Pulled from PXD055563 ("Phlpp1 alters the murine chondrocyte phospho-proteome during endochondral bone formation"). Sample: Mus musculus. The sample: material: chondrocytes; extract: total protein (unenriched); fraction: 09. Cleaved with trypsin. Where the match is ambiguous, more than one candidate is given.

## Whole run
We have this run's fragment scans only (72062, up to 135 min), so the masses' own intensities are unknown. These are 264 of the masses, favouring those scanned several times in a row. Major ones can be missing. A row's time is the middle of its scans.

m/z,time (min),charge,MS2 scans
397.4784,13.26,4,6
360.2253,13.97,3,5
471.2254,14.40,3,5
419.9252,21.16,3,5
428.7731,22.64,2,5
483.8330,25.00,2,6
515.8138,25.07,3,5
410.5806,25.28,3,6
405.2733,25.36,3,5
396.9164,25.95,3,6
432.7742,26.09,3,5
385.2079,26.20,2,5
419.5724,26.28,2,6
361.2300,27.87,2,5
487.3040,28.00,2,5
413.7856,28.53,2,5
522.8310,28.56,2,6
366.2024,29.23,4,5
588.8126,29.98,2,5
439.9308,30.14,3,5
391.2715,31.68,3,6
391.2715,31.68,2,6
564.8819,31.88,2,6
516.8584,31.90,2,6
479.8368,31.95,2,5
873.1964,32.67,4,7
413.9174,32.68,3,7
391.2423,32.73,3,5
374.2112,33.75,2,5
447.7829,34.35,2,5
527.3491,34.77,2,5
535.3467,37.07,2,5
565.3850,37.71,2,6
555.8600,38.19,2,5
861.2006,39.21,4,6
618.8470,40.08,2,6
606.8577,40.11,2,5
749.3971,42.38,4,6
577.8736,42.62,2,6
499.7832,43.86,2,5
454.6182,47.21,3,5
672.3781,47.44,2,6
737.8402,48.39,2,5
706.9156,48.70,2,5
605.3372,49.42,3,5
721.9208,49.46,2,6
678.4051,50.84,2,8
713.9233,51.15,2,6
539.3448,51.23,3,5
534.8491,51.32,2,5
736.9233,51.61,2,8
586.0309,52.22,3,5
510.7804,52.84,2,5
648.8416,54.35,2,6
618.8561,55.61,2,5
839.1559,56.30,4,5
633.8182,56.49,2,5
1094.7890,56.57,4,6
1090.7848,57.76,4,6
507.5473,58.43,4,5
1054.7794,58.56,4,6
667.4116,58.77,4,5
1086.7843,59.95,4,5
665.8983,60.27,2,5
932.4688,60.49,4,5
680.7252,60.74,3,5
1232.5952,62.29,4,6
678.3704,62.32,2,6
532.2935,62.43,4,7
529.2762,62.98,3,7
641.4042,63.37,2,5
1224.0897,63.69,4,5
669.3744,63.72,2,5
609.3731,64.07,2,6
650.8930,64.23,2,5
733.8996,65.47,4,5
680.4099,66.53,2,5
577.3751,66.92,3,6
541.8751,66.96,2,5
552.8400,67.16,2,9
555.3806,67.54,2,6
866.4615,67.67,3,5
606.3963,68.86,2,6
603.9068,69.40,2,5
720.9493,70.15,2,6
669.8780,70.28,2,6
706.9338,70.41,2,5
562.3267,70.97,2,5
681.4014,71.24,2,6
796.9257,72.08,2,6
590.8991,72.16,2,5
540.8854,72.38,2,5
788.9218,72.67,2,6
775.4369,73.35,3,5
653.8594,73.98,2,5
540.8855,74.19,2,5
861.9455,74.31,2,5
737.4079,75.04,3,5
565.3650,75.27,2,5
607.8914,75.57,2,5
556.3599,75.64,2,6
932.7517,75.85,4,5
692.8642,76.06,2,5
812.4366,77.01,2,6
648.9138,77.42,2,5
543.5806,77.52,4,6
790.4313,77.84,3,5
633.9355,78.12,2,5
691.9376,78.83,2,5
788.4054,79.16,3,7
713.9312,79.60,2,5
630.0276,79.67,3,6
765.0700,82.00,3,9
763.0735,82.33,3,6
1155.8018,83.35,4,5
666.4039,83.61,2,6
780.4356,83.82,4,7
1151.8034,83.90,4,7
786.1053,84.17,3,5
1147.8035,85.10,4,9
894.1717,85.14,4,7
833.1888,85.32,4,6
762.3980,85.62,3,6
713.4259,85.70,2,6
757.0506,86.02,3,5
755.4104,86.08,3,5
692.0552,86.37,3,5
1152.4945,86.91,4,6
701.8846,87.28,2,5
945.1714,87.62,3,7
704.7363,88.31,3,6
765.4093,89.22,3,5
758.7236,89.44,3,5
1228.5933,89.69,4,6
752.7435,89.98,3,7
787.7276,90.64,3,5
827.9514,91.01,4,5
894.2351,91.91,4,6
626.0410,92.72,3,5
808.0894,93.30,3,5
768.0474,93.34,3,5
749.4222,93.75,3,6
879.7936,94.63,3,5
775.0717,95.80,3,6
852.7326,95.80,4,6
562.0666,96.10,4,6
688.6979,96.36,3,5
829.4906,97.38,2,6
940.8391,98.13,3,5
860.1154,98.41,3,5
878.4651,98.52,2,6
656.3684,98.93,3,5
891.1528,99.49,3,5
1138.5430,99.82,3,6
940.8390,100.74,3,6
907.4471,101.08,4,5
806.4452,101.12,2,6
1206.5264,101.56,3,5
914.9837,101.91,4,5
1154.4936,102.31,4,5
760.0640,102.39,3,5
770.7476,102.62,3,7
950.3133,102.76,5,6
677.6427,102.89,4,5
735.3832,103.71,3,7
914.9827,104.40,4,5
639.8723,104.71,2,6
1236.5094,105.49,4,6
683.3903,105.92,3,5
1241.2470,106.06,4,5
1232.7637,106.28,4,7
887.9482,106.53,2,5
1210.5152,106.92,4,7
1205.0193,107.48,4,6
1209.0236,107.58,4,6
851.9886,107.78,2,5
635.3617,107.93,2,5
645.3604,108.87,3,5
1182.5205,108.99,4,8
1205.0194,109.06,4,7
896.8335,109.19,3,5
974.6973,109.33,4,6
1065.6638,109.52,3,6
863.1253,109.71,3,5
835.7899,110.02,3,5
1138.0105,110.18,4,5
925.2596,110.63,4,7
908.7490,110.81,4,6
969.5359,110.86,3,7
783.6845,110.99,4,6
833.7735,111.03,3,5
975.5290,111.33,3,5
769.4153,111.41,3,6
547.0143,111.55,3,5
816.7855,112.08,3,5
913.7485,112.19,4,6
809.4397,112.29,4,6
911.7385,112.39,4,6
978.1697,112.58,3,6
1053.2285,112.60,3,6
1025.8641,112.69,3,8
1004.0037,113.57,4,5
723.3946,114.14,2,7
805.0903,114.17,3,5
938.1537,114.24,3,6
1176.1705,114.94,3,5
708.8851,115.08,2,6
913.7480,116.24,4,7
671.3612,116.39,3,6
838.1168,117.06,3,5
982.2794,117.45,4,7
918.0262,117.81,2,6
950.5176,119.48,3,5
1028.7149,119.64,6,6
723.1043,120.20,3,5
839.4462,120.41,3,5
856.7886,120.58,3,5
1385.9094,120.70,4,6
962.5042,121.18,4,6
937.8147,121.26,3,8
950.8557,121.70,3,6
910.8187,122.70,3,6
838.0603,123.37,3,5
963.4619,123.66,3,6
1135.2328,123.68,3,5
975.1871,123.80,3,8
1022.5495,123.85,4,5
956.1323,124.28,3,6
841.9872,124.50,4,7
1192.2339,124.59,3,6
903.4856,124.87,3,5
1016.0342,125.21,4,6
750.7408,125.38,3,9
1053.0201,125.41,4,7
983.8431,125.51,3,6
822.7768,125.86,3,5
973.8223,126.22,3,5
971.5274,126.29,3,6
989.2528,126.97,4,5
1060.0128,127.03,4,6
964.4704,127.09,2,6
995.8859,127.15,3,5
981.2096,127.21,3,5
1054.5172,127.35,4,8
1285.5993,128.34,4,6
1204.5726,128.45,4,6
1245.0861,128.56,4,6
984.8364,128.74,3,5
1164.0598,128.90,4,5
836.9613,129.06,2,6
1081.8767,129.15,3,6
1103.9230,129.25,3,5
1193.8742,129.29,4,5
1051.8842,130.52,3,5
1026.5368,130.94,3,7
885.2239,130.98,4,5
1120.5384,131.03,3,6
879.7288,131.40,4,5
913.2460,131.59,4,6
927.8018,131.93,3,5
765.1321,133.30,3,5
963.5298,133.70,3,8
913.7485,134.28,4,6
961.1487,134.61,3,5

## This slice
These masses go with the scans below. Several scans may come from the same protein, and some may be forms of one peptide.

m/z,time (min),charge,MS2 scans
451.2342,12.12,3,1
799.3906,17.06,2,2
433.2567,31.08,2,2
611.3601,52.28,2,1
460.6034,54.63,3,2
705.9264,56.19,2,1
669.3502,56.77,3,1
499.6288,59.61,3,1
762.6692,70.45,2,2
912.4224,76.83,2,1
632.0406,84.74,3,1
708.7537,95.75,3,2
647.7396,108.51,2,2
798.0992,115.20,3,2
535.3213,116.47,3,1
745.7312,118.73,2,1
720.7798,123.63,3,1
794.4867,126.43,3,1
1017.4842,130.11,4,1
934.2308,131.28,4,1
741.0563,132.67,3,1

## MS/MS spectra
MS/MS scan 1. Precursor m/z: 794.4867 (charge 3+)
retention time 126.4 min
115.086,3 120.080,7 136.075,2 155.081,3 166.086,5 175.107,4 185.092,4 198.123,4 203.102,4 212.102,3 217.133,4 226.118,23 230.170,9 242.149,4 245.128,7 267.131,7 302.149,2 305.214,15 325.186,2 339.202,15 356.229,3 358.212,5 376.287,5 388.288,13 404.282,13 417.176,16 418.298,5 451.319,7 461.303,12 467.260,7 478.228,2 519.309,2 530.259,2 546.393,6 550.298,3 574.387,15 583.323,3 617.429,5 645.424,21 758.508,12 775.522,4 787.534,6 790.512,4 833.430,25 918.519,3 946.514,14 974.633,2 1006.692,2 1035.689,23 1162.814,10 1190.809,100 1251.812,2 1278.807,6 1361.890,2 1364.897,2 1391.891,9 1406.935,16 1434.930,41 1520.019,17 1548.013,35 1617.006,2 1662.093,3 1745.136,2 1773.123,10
Proposed peptides:
1. [TMTpro]-VGIALK[TMTpro]PFLPQLQTTF	99%
Annotated peaks: [(120.080, "imm(F)"), (166.086, "y_1"), (175.107, "internal TT-CO"), (185.092, "internal TT-H2O"), (198.123, "internal PQ-CO"), (203.102, "internal TT"), (217.133, "internal PF-CO"), (226.118, "internal PQ"), (242.149, "internal QL"), (245.128, "internal PF"), (267.131, "y_2"), (305.214, "whole tag"), (339.202, "internal LPQ"), (358.212, "internal PFL"), (376.287, "a_1"), (404.282, "b_1"), (461.303, "b_2"), (467.260, "internal PQLQ"), (478.228, "y_4-H2O"), (546.393, "a_3"), (574.387, "b_3"), (583.323, "internal PFLPQ"), (617.429, "a_4"), (645.424, "b_4"), (758.508, "b_5"), (790.512, "internal LK[TMTpro]PF"), (1162.814, "a_6"), (1190.809, "b_6"), (1406.935, "a_8"), (1434.930, "b_8"), (1520.019, "a_9"), (1548.013, "b_9"), (1745.136, "a_11"), (1773.123, "b_11")]

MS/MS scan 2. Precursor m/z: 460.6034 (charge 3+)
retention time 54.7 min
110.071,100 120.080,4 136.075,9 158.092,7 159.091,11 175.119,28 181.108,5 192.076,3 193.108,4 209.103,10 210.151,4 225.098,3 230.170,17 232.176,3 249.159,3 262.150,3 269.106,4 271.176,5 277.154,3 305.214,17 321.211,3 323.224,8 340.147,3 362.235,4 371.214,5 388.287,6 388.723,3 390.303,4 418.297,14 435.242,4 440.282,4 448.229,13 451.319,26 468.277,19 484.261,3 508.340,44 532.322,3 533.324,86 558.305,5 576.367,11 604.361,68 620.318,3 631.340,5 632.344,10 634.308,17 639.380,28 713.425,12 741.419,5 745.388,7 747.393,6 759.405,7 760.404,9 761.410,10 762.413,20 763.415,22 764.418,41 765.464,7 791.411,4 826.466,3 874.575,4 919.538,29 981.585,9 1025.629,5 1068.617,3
Proposed peptides:
1. [TMTpro]-LDAHMGK[TMTpro]	99%
Annotated peaks: [(110.071, "imm(H)"), (181.108, "internal AH-CO"), (209.103, "internal AH"), (269.106, "internal HM"), (305.214, "whole tag"), (371.214, "b_4++"), (388.723, "y_4++"), (390.303, "a_1"), (418.297, "b_1"), (451.319, "y_1"), (508.340, "y_2"), (533.324, "b_2"), (576.367, "a_3"), (604.361, "b_3"), (639.380, "y_3"), (713.425, "a_4"), (741.419, "b_4")]

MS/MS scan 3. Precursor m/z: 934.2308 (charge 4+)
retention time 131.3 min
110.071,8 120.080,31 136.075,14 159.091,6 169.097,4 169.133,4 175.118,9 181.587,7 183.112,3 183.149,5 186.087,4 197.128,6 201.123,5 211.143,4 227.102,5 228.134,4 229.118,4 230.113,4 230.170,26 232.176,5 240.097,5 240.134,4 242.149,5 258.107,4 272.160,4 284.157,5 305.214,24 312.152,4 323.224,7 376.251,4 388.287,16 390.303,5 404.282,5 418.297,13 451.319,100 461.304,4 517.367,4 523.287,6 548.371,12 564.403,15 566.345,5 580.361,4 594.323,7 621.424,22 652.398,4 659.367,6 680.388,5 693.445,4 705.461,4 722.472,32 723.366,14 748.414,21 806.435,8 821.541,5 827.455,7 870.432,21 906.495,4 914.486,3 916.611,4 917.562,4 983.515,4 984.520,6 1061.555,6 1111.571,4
Proposed peptides:
1. [TMTpro]-M[Oxidation]AAEFIQQFNNQAFSVGQQLVFSFNDK[TMTpro] as its M+1 isotope	90%
Annotated peaks: [(120.080, "imm(F)"), (305.214, "whole tag"), (451.319, "y_1"), (523.287, "b_2"), (566.345, "y_2"), (594.323, "b_3"), (659.367, "b_4-CH4SO"), (680.388, "y_3"), (723.366, "b_4"), (806.435, "b_5-CH4SO"), (827.455, "y_4"), (870.432, "b_5"), (914.486, "y_5"), (983.515, "b_6"), (984.520, "b_6 M+1"), (1061.555, "y_6"), (1111.571, "b_7")]

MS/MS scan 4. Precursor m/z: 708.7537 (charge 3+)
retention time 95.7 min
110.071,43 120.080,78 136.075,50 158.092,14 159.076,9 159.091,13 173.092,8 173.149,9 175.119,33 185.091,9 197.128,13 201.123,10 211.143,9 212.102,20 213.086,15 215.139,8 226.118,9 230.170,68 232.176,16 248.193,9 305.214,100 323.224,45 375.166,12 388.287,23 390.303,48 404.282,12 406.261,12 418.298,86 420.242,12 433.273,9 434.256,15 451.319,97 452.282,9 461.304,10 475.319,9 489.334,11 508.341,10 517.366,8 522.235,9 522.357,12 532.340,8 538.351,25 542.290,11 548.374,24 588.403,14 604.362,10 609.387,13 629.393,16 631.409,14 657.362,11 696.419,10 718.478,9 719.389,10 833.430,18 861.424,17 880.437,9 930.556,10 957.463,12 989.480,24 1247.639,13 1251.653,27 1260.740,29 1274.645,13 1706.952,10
Proposed peptides:
1. [TMTpro]-LPNYFVRPDLGPK[TMTpro]	98%
Annotated peaks: [(120.080, "imm(F)"), (136.075, "imm(Y)"), (305.214, "whole tag"), (375.166, "internal PNY"), (390.303, "a_1"), (418.298, "b_1"), (451.319, "y_1"), (522.235, "internal PNYF"), (548.374, "y_2"), (629.393, "b_3"), (718.478, "y_4"), (930.556, "y_6"), (1706.952, "y_12")]

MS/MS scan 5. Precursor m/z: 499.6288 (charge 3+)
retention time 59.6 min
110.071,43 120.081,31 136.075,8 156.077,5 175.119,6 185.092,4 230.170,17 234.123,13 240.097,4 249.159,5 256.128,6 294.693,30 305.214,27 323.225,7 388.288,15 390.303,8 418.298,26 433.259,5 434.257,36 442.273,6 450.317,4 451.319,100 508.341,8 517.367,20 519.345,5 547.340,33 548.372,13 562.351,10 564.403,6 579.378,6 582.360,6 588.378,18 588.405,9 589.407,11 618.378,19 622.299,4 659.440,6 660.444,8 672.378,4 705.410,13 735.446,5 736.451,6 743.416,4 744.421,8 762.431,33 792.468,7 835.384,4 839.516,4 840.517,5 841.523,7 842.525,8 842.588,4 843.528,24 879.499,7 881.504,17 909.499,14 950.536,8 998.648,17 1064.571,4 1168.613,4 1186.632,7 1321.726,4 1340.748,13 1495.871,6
Proposed peptides:
1. [TMTpro]-EIASGFHK[TMTpro]	99%
Annotated peaks: [(110.071, "imm(H)"), (120.081, "imm(F)"), (294.693, "y_2++"), (305.214, "whole tag"), (434.257, "b_1"), (451.319, "y_1"), (519.345, "a_2"), (547.340, "b_2"), (588.378, "y_2"), (618.378, "b_3"), (705.410, "b_4"), (735.446, "y_3"), (744.421, "b_5-H2O"), (762.431, "b_5"), (792.468, "y_4"), (879.499, "y_5"), (881.504, "a_6"), (909.499, "b_6"), (950.536, "y_6")]

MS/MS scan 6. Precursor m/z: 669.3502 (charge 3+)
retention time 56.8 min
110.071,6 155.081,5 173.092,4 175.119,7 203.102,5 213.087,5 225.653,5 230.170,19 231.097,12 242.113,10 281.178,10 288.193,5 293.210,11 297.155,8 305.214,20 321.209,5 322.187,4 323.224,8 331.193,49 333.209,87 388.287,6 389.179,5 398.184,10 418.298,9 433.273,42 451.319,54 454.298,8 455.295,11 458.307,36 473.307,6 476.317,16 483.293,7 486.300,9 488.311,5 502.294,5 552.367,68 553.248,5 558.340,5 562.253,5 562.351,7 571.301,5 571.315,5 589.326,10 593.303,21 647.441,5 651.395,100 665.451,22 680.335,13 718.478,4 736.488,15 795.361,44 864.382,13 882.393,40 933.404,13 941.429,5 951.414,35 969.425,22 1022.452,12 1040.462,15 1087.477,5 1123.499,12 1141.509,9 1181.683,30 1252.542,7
Proposed peptides:
1. [TMTpro]-QC[Carbamidomethyl]SDSSATEALTK[TMTpro]	99%
Annotated peaks: [(155.081, "internal AT-H2O"), (173.092, "internal AT"), (203.102, "internal TE-CO"), (213.087, "internal TE-H2O"), (231.097, "internal TE"), (305.214, "whole tag"), (433.273, "b_1"), (451.319, "y_1"), (552.367, "y_2"), (593.303, "b_2"), (647.441, "y_3-H2O"), (665.451, "y_3"), (680.335, "b_3"), (718.478, "y_4-H2O"), (736.488, "y_4"), (795.361, "b_4"), (864.382, "b_5-H2O"), (882.393, "b_5"), (941.429, "a_6"), (951.414, "b_6-H2O"), (969.425, "b_6"), (1022.452, "b_7-H2O"), (1040.462, "b_7"), (1123.499, "b_8-H2O"), (1141.509, "b_8"), (1252.542, "b_9-H2O")]

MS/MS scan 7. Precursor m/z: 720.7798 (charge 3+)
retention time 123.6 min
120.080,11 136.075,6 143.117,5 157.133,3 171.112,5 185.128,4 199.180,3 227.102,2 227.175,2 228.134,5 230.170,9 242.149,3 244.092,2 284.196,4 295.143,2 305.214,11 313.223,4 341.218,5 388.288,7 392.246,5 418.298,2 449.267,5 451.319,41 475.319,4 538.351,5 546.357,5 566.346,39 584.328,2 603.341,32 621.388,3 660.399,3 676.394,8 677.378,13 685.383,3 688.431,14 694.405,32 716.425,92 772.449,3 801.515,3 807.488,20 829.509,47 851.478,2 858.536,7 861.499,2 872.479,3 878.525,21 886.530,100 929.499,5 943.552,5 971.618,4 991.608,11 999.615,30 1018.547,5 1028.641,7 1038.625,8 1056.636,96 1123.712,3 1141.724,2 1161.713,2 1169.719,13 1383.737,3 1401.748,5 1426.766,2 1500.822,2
Proposed peptides:
1. [TMTpro]-SGPGLIGLGIIALQDK[TMTpro]	99%
Annotated peaks: [(143.117, "internal GL-CO"), (157.133, "internal IA-CO"), (171.112, "internal GL"), (185.128, "internal IA"), (199.180, "internal LI-CO"), (227.175, "internal LI"), (228.134, "internal GLG"), (242.149, "internal LQ"), (244.092, "internal QD"), (284.196, "internal GLI"), (305.214, "whole tag"), (341.218, "internal GLIG"), (392.246, "b_1"), (449.267, "b_2"), (451.319, "y_1"), (566.346, "y_2"), (603.341, "b_4"), (676.394, "y_3-H2O"), (677.378, "y_3-NH3"), (688.431, "a_5"), (694.405, "y_3"), (716.425, "b_5"), (801.515, "a_6"), (807.488, "y_4"), (829.509, "b_6"), (858.536, "a_7"), (861.499, "y_5-NH3"), (878.525, "y_5"), (886.530, "b_7"), (971.618, "a_8"), (991.608, "y_6"), (999.615, "b_8"), (1028.641, "a_9"), (1038.625, "b_9-H2O"), (1056.636, "b_9"), (1141.724, "a_10"), (1161.713, "y_8"), (1169.719, "b_10")]

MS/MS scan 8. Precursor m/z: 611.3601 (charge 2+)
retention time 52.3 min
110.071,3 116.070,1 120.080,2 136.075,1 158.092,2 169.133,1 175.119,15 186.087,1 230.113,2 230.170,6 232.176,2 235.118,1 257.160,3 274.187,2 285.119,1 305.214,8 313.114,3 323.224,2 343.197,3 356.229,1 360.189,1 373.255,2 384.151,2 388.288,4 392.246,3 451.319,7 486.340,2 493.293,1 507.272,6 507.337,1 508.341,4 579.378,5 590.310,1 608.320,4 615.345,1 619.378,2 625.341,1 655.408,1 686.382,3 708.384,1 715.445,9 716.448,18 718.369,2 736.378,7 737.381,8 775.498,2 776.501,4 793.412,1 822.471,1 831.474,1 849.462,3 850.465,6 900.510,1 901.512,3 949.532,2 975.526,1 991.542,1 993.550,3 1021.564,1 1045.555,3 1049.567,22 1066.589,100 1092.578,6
Proposed peptides:
1. [TMTpro]-SDTQLVVR	99%
Annotated peaks: [(158.092, "y_1-NH3"), (175.119, "y_1"), (257.160, "y_2-NH3"), (274.187, "y_2"), (305.214, "whole tag"), (356.229, "y_3-NH3"), (373.255, "y_3"), (392.246, "b_1"), (486.340, "y_4"), (507.272, "b_2"), (590.310, "b_3-H2O"), (608.320, "b_3"), (708.384, "a_4"), (715.445, "y_6"), (718.369, "b_4-H2O"), (736.378, "b_4"), (849.462, "b_5")]

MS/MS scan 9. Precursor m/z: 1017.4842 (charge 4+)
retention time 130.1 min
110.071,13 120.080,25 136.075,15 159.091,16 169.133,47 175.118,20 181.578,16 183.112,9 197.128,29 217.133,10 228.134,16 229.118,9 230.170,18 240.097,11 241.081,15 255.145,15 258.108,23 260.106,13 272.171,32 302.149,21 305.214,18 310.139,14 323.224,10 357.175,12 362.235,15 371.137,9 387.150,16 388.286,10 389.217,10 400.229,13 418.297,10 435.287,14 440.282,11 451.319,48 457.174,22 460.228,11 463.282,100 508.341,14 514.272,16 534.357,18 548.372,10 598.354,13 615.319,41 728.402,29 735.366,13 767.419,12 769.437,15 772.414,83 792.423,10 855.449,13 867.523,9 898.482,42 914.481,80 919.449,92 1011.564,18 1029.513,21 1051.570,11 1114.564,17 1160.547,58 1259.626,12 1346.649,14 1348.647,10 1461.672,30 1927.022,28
Proposed peptides:
1. [TMTpro]-GTPPDM[Oxidation]PVFTEQMQVQEEQIDSVMDWLTNQPR	99%
Annotated peaks: [(120.080, "imm(F)"), (159.091, "imm(W)"), (169.133, "internal PV-CO"), (175.118, "y_1"), (197.128, "internal PV"), (228.134, "internal QV"), (229.118, "internal ID"), (240.097, "internal EQ-H2O"), (255.145, "y_2-NH3"), (258.108, "internal EQ"), (260.106, "internal QM"), (272.171, "y_2"), (305.214, "whole tag"), (310.139, "internal PPD"), (357.175, "internal VQE"), (362.235, "b_1"), (387.150, "internal QEE"), (400.229, "y_3"), (435.287, "a_2"), (457.174, "internal PPDM[Oxidation]"), (463.282, "b_2"), (514.272, "y_4"), (615.319, "y_5"), (728.402, "y_6"), (772.414, "b_5"), (855.449, "b_6-CH4SO"), (914.481, "y_7"), (919.449, "b_6"), (1029.513, "y_8"), (1051.570, "b_8-CH4SO"), (1160.547, "y_9"), (1259.626, "y_10"), (1346.649, "y_11"), (1461.672, "y_12")]

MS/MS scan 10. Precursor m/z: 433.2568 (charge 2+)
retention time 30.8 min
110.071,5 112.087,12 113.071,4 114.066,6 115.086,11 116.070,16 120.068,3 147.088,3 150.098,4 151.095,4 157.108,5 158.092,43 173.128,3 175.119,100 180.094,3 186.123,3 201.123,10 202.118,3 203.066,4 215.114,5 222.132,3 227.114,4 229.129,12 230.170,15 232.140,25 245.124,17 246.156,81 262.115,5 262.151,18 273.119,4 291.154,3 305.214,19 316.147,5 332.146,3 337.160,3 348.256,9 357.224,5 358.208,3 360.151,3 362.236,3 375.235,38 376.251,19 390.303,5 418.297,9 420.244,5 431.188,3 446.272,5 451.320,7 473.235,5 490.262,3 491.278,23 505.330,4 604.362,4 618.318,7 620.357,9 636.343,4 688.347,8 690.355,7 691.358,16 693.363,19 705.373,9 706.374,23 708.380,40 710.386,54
Proposed peptides: no reliable match

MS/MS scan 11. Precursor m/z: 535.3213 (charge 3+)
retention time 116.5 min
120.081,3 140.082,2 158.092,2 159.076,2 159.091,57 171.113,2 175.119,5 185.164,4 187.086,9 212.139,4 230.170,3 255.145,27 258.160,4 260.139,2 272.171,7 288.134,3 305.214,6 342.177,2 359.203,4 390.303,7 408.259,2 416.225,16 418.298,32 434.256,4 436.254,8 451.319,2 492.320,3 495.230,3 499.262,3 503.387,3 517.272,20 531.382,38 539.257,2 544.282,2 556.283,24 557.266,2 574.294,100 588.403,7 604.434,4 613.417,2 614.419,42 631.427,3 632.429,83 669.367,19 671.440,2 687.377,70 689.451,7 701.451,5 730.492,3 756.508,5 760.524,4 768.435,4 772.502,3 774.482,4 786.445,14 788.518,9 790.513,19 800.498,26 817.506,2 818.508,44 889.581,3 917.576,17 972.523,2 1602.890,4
Proposed peptides:
1. [TMTpro]-LLTWVIGTGSPR	99%
Annotated peaks: [(158.092, "y_1-NH3"), (159.076, "internal GT"), (159.091, "imm(W)"), (171.113, "internal IG"), (175.119, "y_1"), (255.145, "y_2-NH3"), (260.139, "internal TW-CO"), (272.171, "y_2"), (288.134, "internal TW"), (305.214, "whole tag"), (342.177, "y_3-NH3"), (359.203, "y_3"), (390.303, "a_1"), (416.225, "y_4"), (418.298, "b_1"), (499.262, "y_5-H2O"), (503.387, "a_2"), (517.272, "y_5"), (531.382, "b_2"), (556.283, "y_6-H2O"), (557.266, "y_6-NH3"), (574.294, "y_6"), (604.434, "a_3"), (614.419, "b_3-H2O"), (632.429, "b_3"), (669.367, "y_7-H2O"), (687.377, "y_7"), (768.435, "y_8-H2O"), (786.445, "y_8"), (790.513, "a_4"), (800.498, "b_4-H2O"), (818.508, "b_4"), (889.581, "a_5"), (917.576, "b_5"), (972.523, "y_9")]

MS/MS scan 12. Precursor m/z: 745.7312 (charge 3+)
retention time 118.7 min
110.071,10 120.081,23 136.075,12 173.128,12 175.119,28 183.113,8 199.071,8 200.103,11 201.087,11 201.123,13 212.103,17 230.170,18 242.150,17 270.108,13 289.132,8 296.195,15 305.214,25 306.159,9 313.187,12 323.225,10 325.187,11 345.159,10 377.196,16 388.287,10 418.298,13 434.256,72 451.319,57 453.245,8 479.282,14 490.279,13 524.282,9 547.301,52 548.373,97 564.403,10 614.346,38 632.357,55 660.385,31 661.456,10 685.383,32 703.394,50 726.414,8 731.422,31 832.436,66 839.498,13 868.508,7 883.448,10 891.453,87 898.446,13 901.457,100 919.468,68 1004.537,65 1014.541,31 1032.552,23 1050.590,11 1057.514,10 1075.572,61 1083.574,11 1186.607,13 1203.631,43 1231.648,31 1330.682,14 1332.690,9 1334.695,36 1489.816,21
Proposed peptides:
1. [TMTpro]-EPTAESLQALC[Carbamidomethyl]ALGLAMR	99%
Annotated peaks: [(173.128, "internal SL-CO"), (175.119, "y_1"), (183.113, "internal SL-H2O"), (200.103, "internal QA"), (201.087, "internal AE"), (201.123, "internal SL"), (242.150, "internal LQ"), (289.132, "y_2-NH3"), (305.214, "whole tag"), (306.159, "y_2"), (313.187, "internal LQA"), (345.159, "internal ALC[Carbamidomethyl]"), (377.196, "y_3"), (434.256, "b_1"), (490.279, "y_4"), (547.301, "y_5"), (614.346, "b_3-H2O"), (632.357, "b_3"), (660.385, "y_6"), (685.383, "b_4-H2O"), (703.394, "b_4"), (731.422, "y_7"), (832.436, "b_5"), (891.453, "y_8"), (919.468, "b_6"), (1004.537, "y_9"), (1014.541, "b_7-H2O"), (1032.552, "b_7"), (1075.572, "y_10"), (1186.607, "y_11-NH3"), (1203.631, "y_11"), (1231.648, "b_9")]

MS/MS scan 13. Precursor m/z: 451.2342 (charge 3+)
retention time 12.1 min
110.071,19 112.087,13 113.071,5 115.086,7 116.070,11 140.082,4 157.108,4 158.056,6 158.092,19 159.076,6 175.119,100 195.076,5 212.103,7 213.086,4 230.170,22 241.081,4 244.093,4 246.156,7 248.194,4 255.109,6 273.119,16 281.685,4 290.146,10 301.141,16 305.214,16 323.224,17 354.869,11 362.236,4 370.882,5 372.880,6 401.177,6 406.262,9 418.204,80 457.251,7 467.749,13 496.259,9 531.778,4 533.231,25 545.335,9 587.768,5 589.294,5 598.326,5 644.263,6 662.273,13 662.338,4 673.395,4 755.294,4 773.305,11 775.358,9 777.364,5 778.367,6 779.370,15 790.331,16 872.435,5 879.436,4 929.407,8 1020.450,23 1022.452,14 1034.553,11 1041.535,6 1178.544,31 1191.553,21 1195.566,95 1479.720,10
Proposed peptides:
1. [TMTpro]-TRQEDGADR	99%
Annotated peaks: [(112.087, "imm(R-NH3)"), (157.108, "y_1-H2O"), (158.092, "y_1-NH3"), (175.119, "y_1"), (244.093, "internal DGA"), (273.119, "y_2-NH3"), (281.685, "b_2++"), (290.146, "y_2"), (305.214, "whole tag"), (401.177, "y_4-NH3"), (406.262, "b_1"), (418.204, "y_4"), (467.749, "b_5++"), (496.259, "b_6++"), (531.778, "b_7++"), (533.231, "y_5"), (545.335, "b_2-NH3"), (589.294, "b_8++"), (644.263, "y_6-H2O"), (662.273, "y_6"), (673.395, "b_3-NH3"), (773.305, "y_7-NH3"), (790.331, "y_7"), (929.407, "y_8-NH3")]

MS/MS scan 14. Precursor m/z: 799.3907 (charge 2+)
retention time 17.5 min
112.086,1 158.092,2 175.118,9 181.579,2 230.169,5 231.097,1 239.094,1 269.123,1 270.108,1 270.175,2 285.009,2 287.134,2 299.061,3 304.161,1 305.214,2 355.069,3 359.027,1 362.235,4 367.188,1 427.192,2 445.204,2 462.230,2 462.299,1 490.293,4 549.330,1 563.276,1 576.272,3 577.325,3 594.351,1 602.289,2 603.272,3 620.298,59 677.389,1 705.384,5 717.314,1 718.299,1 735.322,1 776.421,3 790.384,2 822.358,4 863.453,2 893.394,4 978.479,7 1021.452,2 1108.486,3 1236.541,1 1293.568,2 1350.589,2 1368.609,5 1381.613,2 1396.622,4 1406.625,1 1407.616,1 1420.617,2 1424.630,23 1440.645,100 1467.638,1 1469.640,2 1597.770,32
Proposed peptides:
1. [TMTpro]-GQSQASN[Deamidated]GTGTER	99%
Annotated peaks: [(112.086, "imm(R-NH3)"), (158.092, "y_1-NH3"), (175.118, "y_1"), (287.134, "y_2-NH3"), (304.161, "y_2"), (305.214, "whole tag"), (362.235, "b_1"), (445.204, "y_4-NH3"), (462.230, "y_4"), (462.299, "a_2"), (490.293, "b_2"), (549.330, "a_3"), (563.276, "y_5"), (577.325, "b_3"), (602.289, "y_6-H2O"), (603.272, "y_6-NH3"), (620.298, "y_6"), (677.389, "a_4"), (705.384, "b_4"), (717.314, "y_7-H2O"), (718.299, "y_7-NH3"), (735.322, "y_7"), (776.421, "b_5"), (790.384, "p-H2O++"), (822.358, "y_8"), (863.453, "b_6"), (893.394, "y_9"), (978.479, "b_7"), (1021.452, "y_10"), (1108.486, "y_11"), (1236.541, "y_12"), (1406.625, "b_12-NH3"), (1597.770, "p")]

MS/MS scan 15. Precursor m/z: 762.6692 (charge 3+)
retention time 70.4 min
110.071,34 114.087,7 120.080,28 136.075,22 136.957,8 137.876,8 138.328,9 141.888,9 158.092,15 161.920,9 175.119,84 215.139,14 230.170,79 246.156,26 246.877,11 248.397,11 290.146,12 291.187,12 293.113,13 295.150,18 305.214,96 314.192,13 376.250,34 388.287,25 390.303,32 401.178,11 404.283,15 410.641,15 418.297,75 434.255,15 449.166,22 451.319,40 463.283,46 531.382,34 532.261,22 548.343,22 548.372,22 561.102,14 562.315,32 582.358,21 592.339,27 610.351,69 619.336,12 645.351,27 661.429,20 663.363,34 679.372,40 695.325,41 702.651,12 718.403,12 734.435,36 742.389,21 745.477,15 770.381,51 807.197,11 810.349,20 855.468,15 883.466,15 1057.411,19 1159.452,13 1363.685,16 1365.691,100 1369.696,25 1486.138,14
Proposed peptides:
1. [TMTpro]-ASFC[Carbamidomethyl]LEDTSC[Carbamidomethyl]DYGYHR as its M+1 isotope	99%
Annotated peaks: [(110.071, "imm(H)"), (120.080, "imm(F)"), (136.075, "imm(Y)"), (158.092, "y_1-NH3"), (175.119, "y_1"), (295.150, "y_2-NH3"), (305.214, "whole tag"), (376.250, "b_1"), (463.283, "b_2"), (532.261, "y_4"), (582.358, "a_3"), (592.339, "b_3-H2O"), (610.351, "b_3"), (695.325, "y_5"), (742.389, "a_4"), (770.381, "b_4"), (810.349, "y_6"), (855.468, "a_5"), (883.466, "b_5"), (1057.411, "y_8")]

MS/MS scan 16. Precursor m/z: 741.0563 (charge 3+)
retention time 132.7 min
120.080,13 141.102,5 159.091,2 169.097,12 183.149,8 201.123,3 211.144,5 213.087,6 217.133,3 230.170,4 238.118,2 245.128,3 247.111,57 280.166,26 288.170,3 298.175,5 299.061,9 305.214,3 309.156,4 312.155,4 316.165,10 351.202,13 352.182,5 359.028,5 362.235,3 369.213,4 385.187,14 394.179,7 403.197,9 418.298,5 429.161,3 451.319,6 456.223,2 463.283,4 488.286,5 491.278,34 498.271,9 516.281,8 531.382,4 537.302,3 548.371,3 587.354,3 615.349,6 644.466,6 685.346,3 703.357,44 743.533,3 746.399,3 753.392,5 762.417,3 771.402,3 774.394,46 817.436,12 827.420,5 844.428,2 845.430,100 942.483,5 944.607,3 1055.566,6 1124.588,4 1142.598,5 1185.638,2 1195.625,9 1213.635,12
Proposed peptides:
1. [TMTpro]-GEPDAAPLSAPAFSLVFPM	99%
Annotated peaks: [(120.080, "imm(F)"), (141.102, "internal AP-CO"), (169.097, "internal AP"), (183.149, "internal PL-CO"), (201.123, "internal LS"), (211.144, "internal PL"), (213.087, "internal PD"), (217.133, "internal FP-CO"), (245.128, "internal FP"), (247.111, "y_2"), (280.166, "internal PLS-H2O"), (298.175, "internal PLS"), (305.214, "whole tag"), (316.165, "internal PAF"), (362.235, "b_1"), (369.213, "internal APLS"), (394.179, "y_3"), (403.197, "internal PAFS"), (463.283, "a_2"), (491.278, "b_2"), (516.281, "internal PAFSL"), (537.302, "internal PLSAPA"), (615.349, "internal PAFSLV"), (685.346, "b_4-H2O"), (703.357, "b_4"), (746.399, "a_5"), (774.394, "b_5"), (817.436, "a_6"), (827.420, "b_6-H2O"), (845.430, "b_6"), (942.483, "b_7"), (1055.566, "b_8"), (1124.588, "b_9-H2O"), (1142.598, "b_9"), (1185.638, "a_10"), (1195.625, "b_10-H2O"), (1213.635, "b_10")]

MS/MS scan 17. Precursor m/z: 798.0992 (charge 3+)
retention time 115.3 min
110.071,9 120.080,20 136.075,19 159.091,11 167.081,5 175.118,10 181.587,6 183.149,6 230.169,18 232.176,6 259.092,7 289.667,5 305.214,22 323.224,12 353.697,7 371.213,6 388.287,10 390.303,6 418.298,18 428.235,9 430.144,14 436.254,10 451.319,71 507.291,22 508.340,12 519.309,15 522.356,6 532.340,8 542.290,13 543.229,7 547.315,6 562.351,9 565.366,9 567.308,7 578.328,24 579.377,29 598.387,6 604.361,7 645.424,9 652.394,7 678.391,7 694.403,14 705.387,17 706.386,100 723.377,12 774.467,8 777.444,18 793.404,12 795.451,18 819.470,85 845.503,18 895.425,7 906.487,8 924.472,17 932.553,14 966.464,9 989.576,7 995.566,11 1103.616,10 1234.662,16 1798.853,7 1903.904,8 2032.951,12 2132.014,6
Proposed peptides:
1. [TMTpro]-MAAQIIGNMYSLTDQK[TMTpro]	99%
Annotated peaks: [(136.075, "imm(Y)"), (305.214, "whole tag"), (436.254, "b_1"), (451.319, "y_1"), (507.291, "b_2"), (562.351, "y_2-NH3"), (578.328, "b_3"), (579.377, "y_2"), (678.391, "a_4"), (694.403, "y_3"), (706.386, "b_4"), (777.444, "y_4-H2O"), (795.451, "y_4"), (819.470, "b_5"), (932.553, "b_6"), (989.576, "b_7"), (995.566, "y_6"), (1103.616, "b_8"), (1234.662, "b_9")]

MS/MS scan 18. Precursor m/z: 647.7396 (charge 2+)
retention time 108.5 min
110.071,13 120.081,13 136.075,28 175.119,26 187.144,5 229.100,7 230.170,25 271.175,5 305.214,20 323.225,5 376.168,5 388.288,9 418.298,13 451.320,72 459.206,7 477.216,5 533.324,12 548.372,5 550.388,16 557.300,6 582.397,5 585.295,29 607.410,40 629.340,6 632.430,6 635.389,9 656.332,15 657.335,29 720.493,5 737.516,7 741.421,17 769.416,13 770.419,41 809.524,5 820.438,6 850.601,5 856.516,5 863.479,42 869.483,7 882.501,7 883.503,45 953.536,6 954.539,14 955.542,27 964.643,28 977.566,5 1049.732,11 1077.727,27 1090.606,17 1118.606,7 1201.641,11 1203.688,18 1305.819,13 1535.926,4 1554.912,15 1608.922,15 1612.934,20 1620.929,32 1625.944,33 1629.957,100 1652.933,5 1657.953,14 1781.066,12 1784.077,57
Proposed peptides: unidentified

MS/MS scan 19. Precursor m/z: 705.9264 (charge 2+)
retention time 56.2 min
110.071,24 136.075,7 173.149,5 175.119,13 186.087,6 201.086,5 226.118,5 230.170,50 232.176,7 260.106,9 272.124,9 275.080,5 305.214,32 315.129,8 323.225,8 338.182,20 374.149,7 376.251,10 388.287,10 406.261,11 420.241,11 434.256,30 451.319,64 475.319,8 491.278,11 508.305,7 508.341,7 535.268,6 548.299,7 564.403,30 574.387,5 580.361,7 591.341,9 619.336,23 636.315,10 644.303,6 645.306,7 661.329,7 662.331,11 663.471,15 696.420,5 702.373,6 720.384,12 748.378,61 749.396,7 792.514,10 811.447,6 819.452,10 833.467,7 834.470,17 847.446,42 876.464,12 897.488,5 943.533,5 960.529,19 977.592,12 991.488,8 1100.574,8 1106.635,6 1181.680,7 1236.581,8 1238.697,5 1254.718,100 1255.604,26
Proposed peptides:
1. [TMTpro]-EGQEVLK[TMTpro]	99%
Annotated peaks: [(305.214, "whole tag"), (315.129, "internal GQE"), (406.261, "a_1"), (434.256, "b_1"), (451.319, "y_1"), (491.278, "b_2"), (564.403, "y_2"), (591.341, "a_3"), (619.336, "b_3"), (663.471, "y_3"), (720.384, "a_4"), (748.378, "b_4"), (792.514, "y_4"), (819.452, "a_5"), (847.446, "b_5"), (960.529, "b_6"), (977.592, "y_6")]

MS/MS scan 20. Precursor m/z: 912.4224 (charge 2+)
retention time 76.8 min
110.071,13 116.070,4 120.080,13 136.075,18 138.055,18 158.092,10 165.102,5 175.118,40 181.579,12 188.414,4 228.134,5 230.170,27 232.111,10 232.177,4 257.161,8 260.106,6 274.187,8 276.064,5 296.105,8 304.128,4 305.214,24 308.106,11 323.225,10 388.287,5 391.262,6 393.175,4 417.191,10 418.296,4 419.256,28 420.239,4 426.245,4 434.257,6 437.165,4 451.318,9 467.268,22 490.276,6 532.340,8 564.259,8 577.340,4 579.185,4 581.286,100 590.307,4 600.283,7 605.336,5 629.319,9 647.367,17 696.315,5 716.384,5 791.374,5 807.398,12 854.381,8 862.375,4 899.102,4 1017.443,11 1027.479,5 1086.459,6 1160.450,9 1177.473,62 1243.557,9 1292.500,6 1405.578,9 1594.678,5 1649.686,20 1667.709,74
Proposed peptides:
1. [TMTpro]-NIDC[Carbamidomethyl]YGTDFC[Carbamidomethyl]VR	99%
Annotated peaks: [(120.080, "imm(F)"), (136.075, "imm(Y)"), (158.092, "y_1-NH3"), (175.118, "y_1"), (232.111, "internal C[Carbamidomethyl]V-CO"), (257.161, "y_2-NH3"), (260.106, "internal C[Carbamidomethyl]V"), (274.187, "y_2"), (276.064, "internal DC[Carbamidomethyl]"), (305.214, "whole tag"), (308.106, "internal FC[Carbamidomethyl]"), (391.262, "a_1"), (417.191, "y_3-NH3"), (419.256, "b_1"), (437.165, "internal YGTD"), (532.340, "b_2"), (564.259, "y_4-NH3"), (581.286, "y_4"), (647.367, "b_3"), (696.315, "y_5"), (807.398, "b_4"), (854.381, "y_7"), (1017.443, "y_8"), (1027.479, "b_6"), (1160.450, "y_9-NH3"), (1177.473, "y_9"), (1243.557, "b_8"), (1292.500, "y_10"), (1405.578, "y_11")]

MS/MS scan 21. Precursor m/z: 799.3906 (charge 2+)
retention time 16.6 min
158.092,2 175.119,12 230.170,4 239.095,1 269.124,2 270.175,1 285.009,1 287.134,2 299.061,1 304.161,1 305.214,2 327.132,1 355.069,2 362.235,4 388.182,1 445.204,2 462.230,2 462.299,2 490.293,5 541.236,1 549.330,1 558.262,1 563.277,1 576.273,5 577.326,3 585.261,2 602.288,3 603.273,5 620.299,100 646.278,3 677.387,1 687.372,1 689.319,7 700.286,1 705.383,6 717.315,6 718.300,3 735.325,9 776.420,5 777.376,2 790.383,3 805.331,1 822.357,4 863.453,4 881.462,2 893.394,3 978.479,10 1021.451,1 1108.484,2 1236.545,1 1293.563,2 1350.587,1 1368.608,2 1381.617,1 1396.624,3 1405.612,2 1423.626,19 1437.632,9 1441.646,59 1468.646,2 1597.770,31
The same precursor as scan 14. Recurring here: that scan's y_5, y_6, y_7, y_8, y_9, y_10, y_11 and y_12.
Proposed peptides:
1. [TMTpro]-GQSQASN[Deamidated]GTGTER	99%
Annotated peaks: [(158.092, "y_1-NH3"), (175.119, "y_1"), (287.134, "y_2-NH3"), (304.161, "y_2"), (305.214, "whole tag"), (362.235, "b_1"), (388.182, "y_3-NH3"), (445.204, "y_4-NH3"), (462.230, "y_4"), (462.299, "a_2"), (490.293, "b_2"), (549.330, "a_3"), (563.277, "y_5"), (577.326, "b_3"), (602.288, "y_6-H2O"), (603.273, "y_6-NH3"), (620.299, "y_6"), (677.387, "a_4"), (687.372, "b_4-H2O"), (705.383, "b_4"), (717.315, "y_7-H2O"), (718.300, "y_7-NH3"), (735.325, "y_7"), (776.420, "b_5"), (790.383, "p-H2O++"), (805.331, "y_8-NH3"), (822.357, "y_8"), (863.453, "b_6"), (893.394, "y_9"), (978.479, "b_7"), (1021.451, "y_10"), (1108.484, "y_11"), (1236.545, "y_12"), (1597.770, "p")]

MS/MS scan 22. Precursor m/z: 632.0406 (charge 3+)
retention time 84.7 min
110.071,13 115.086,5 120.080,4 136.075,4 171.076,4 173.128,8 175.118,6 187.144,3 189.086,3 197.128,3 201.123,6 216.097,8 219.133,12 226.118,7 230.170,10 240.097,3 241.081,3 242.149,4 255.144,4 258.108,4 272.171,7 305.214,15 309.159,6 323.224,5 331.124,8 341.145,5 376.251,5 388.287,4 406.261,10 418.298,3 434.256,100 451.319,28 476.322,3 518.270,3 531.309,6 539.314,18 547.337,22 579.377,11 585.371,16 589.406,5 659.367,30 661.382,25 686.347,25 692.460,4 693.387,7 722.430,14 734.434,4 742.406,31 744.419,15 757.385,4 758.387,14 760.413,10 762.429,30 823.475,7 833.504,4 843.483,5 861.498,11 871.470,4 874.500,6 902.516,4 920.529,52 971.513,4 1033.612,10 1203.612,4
Proposed peptides:
1. [TMTpro]-EINTVLPTHSIIPR	99%
Annotated peaks: [(110.071, "imm(H)"), (173.128, "internal TV-CO"), (175.118, "y_1"), (201.123, "internal TV"), (216.097, "internal NT"), (255.144, "y_2-NH3"), (272.171, "y_2"), (305.214, "whole tag"), (406.261, "a_1"), (434.256, "b_1"), (547.337, "b_2"), (585.371, "y_5"), (661.382, "b_3"), (722.430, "y_6"), (734.434, "a_4"), (744.419, "b_4-H2O"), (762.429, "b_4"), (823.475, "y_7"), (833.504, "a_5"), (843.483, "b_5-H2O"), (861.498, "b_5"), (902.516, "y_8-H2O"), (920.529, "y_8"), (1033.612, "y_9")]

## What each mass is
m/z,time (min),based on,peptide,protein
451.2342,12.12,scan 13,[TMTpro]-TRQEDGADR,Skic3
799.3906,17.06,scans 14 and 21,[TMTpro]-GQSQASN[Deamidated]GTGTER,Gramd4
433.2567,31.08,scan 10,no label,-
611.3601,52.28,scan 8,[TMTpro]-SDTQLVVR,Gcn1
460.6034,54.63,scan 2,[TMTpro]-LDAHMGK[TMTpro],Skic3
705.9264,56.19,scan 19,[TMTpro]-EGQEVLK[TMTpro],Skic3
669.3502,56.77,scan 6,[TMTpro]-QC[Carbamidomethyl]SDSSATEALTK[TMTpro],Gcn1
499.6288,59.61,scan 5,[TMTpro]-EIASGFHK[TMTpro],Mboat7
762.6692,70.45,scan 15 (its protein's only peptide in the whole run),[TMTpro]-ASFC[Carbamidomethyl]LEDTSC[Carbamidomethyl]DYGYHR as its M+1 isotope,Lox (rests on one peptide)
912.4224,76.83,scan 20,[TMTpro]-NIDC[Carbamidomethyl]YGTDFC[Carbamidomethyl]VR,Mboat7
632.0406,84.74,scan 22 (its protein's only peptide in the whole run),[TMTpro]-EINTVLPTHSIIPR,Noa1 (rests on one peptide)
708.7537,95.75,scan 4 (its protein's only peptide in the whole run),[TMTpro]-LPNYFVRPDLGPK[TMTpro],Kdm3a (rests on one peptide)
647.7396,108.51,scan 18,no label,-
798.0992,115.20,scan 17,[TMTpro]-MAAQIIGNMYSLTDQK[TMTpro],Gcn1
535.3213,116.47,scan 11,[TMTpro]-LLTWVIGTGSPR,Gcn1
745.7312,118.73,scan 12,[TMTpro]-EPTAESLQALC[Carbamidomethyl]ALGLAMR,Skic3
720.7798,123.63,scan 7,[TMTpro]-SGPGLIGLGIIALQDK[TMTpro],Skic3
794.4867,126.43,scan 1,[TMTpro]-VGIALK[TMTpro]PFLPQLQTTF,Gcn1
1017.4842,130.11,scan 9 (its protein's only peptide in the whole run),[TMTpro]-GTPPDM[Oxidation]PVFTEQMQVQEEQIDSVMDWLTNQPR,Ncln (rests on one peptide)
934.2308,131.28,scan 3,[TMTpro]-M[Oxidation]AAEFIQQFNNQAFSVGQQLVFSFNDK[TMTpro] as its M+1 isotope,Nsf
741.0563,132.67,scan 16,[TMTpro]-GEPDAAPLSAPAFSLVFPM,Gcn1

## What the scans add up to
- Scans 1, 6, 8, 11, 16 and 17: 6 peptides of Stalled ribosome sensor GCN1 (Gcn1, E9PVA8). These scans cover residues 328-340, 966-984, 1043-1054, 1634-1649, 1894-1901 and 2337-2352 of its 2671 residues.
- Scans 2, 7, 12, 13 and 19: 5 peptides of Superkiller complex protein 3 (Skic3, F8VPK0). These scans cover residues 145-153, 271-286, 488-494, 748-754 and 1119-1136 of its 1563 residues.
- Scans 5 and 20: 2 peptides of Membrane-bound acylglycerophosphatidylinositol O-acyltransferase MBOAT7 (Mboat7, Q8CHK3). These scans cover residues 129-136 and 301-312 of its 473 residues.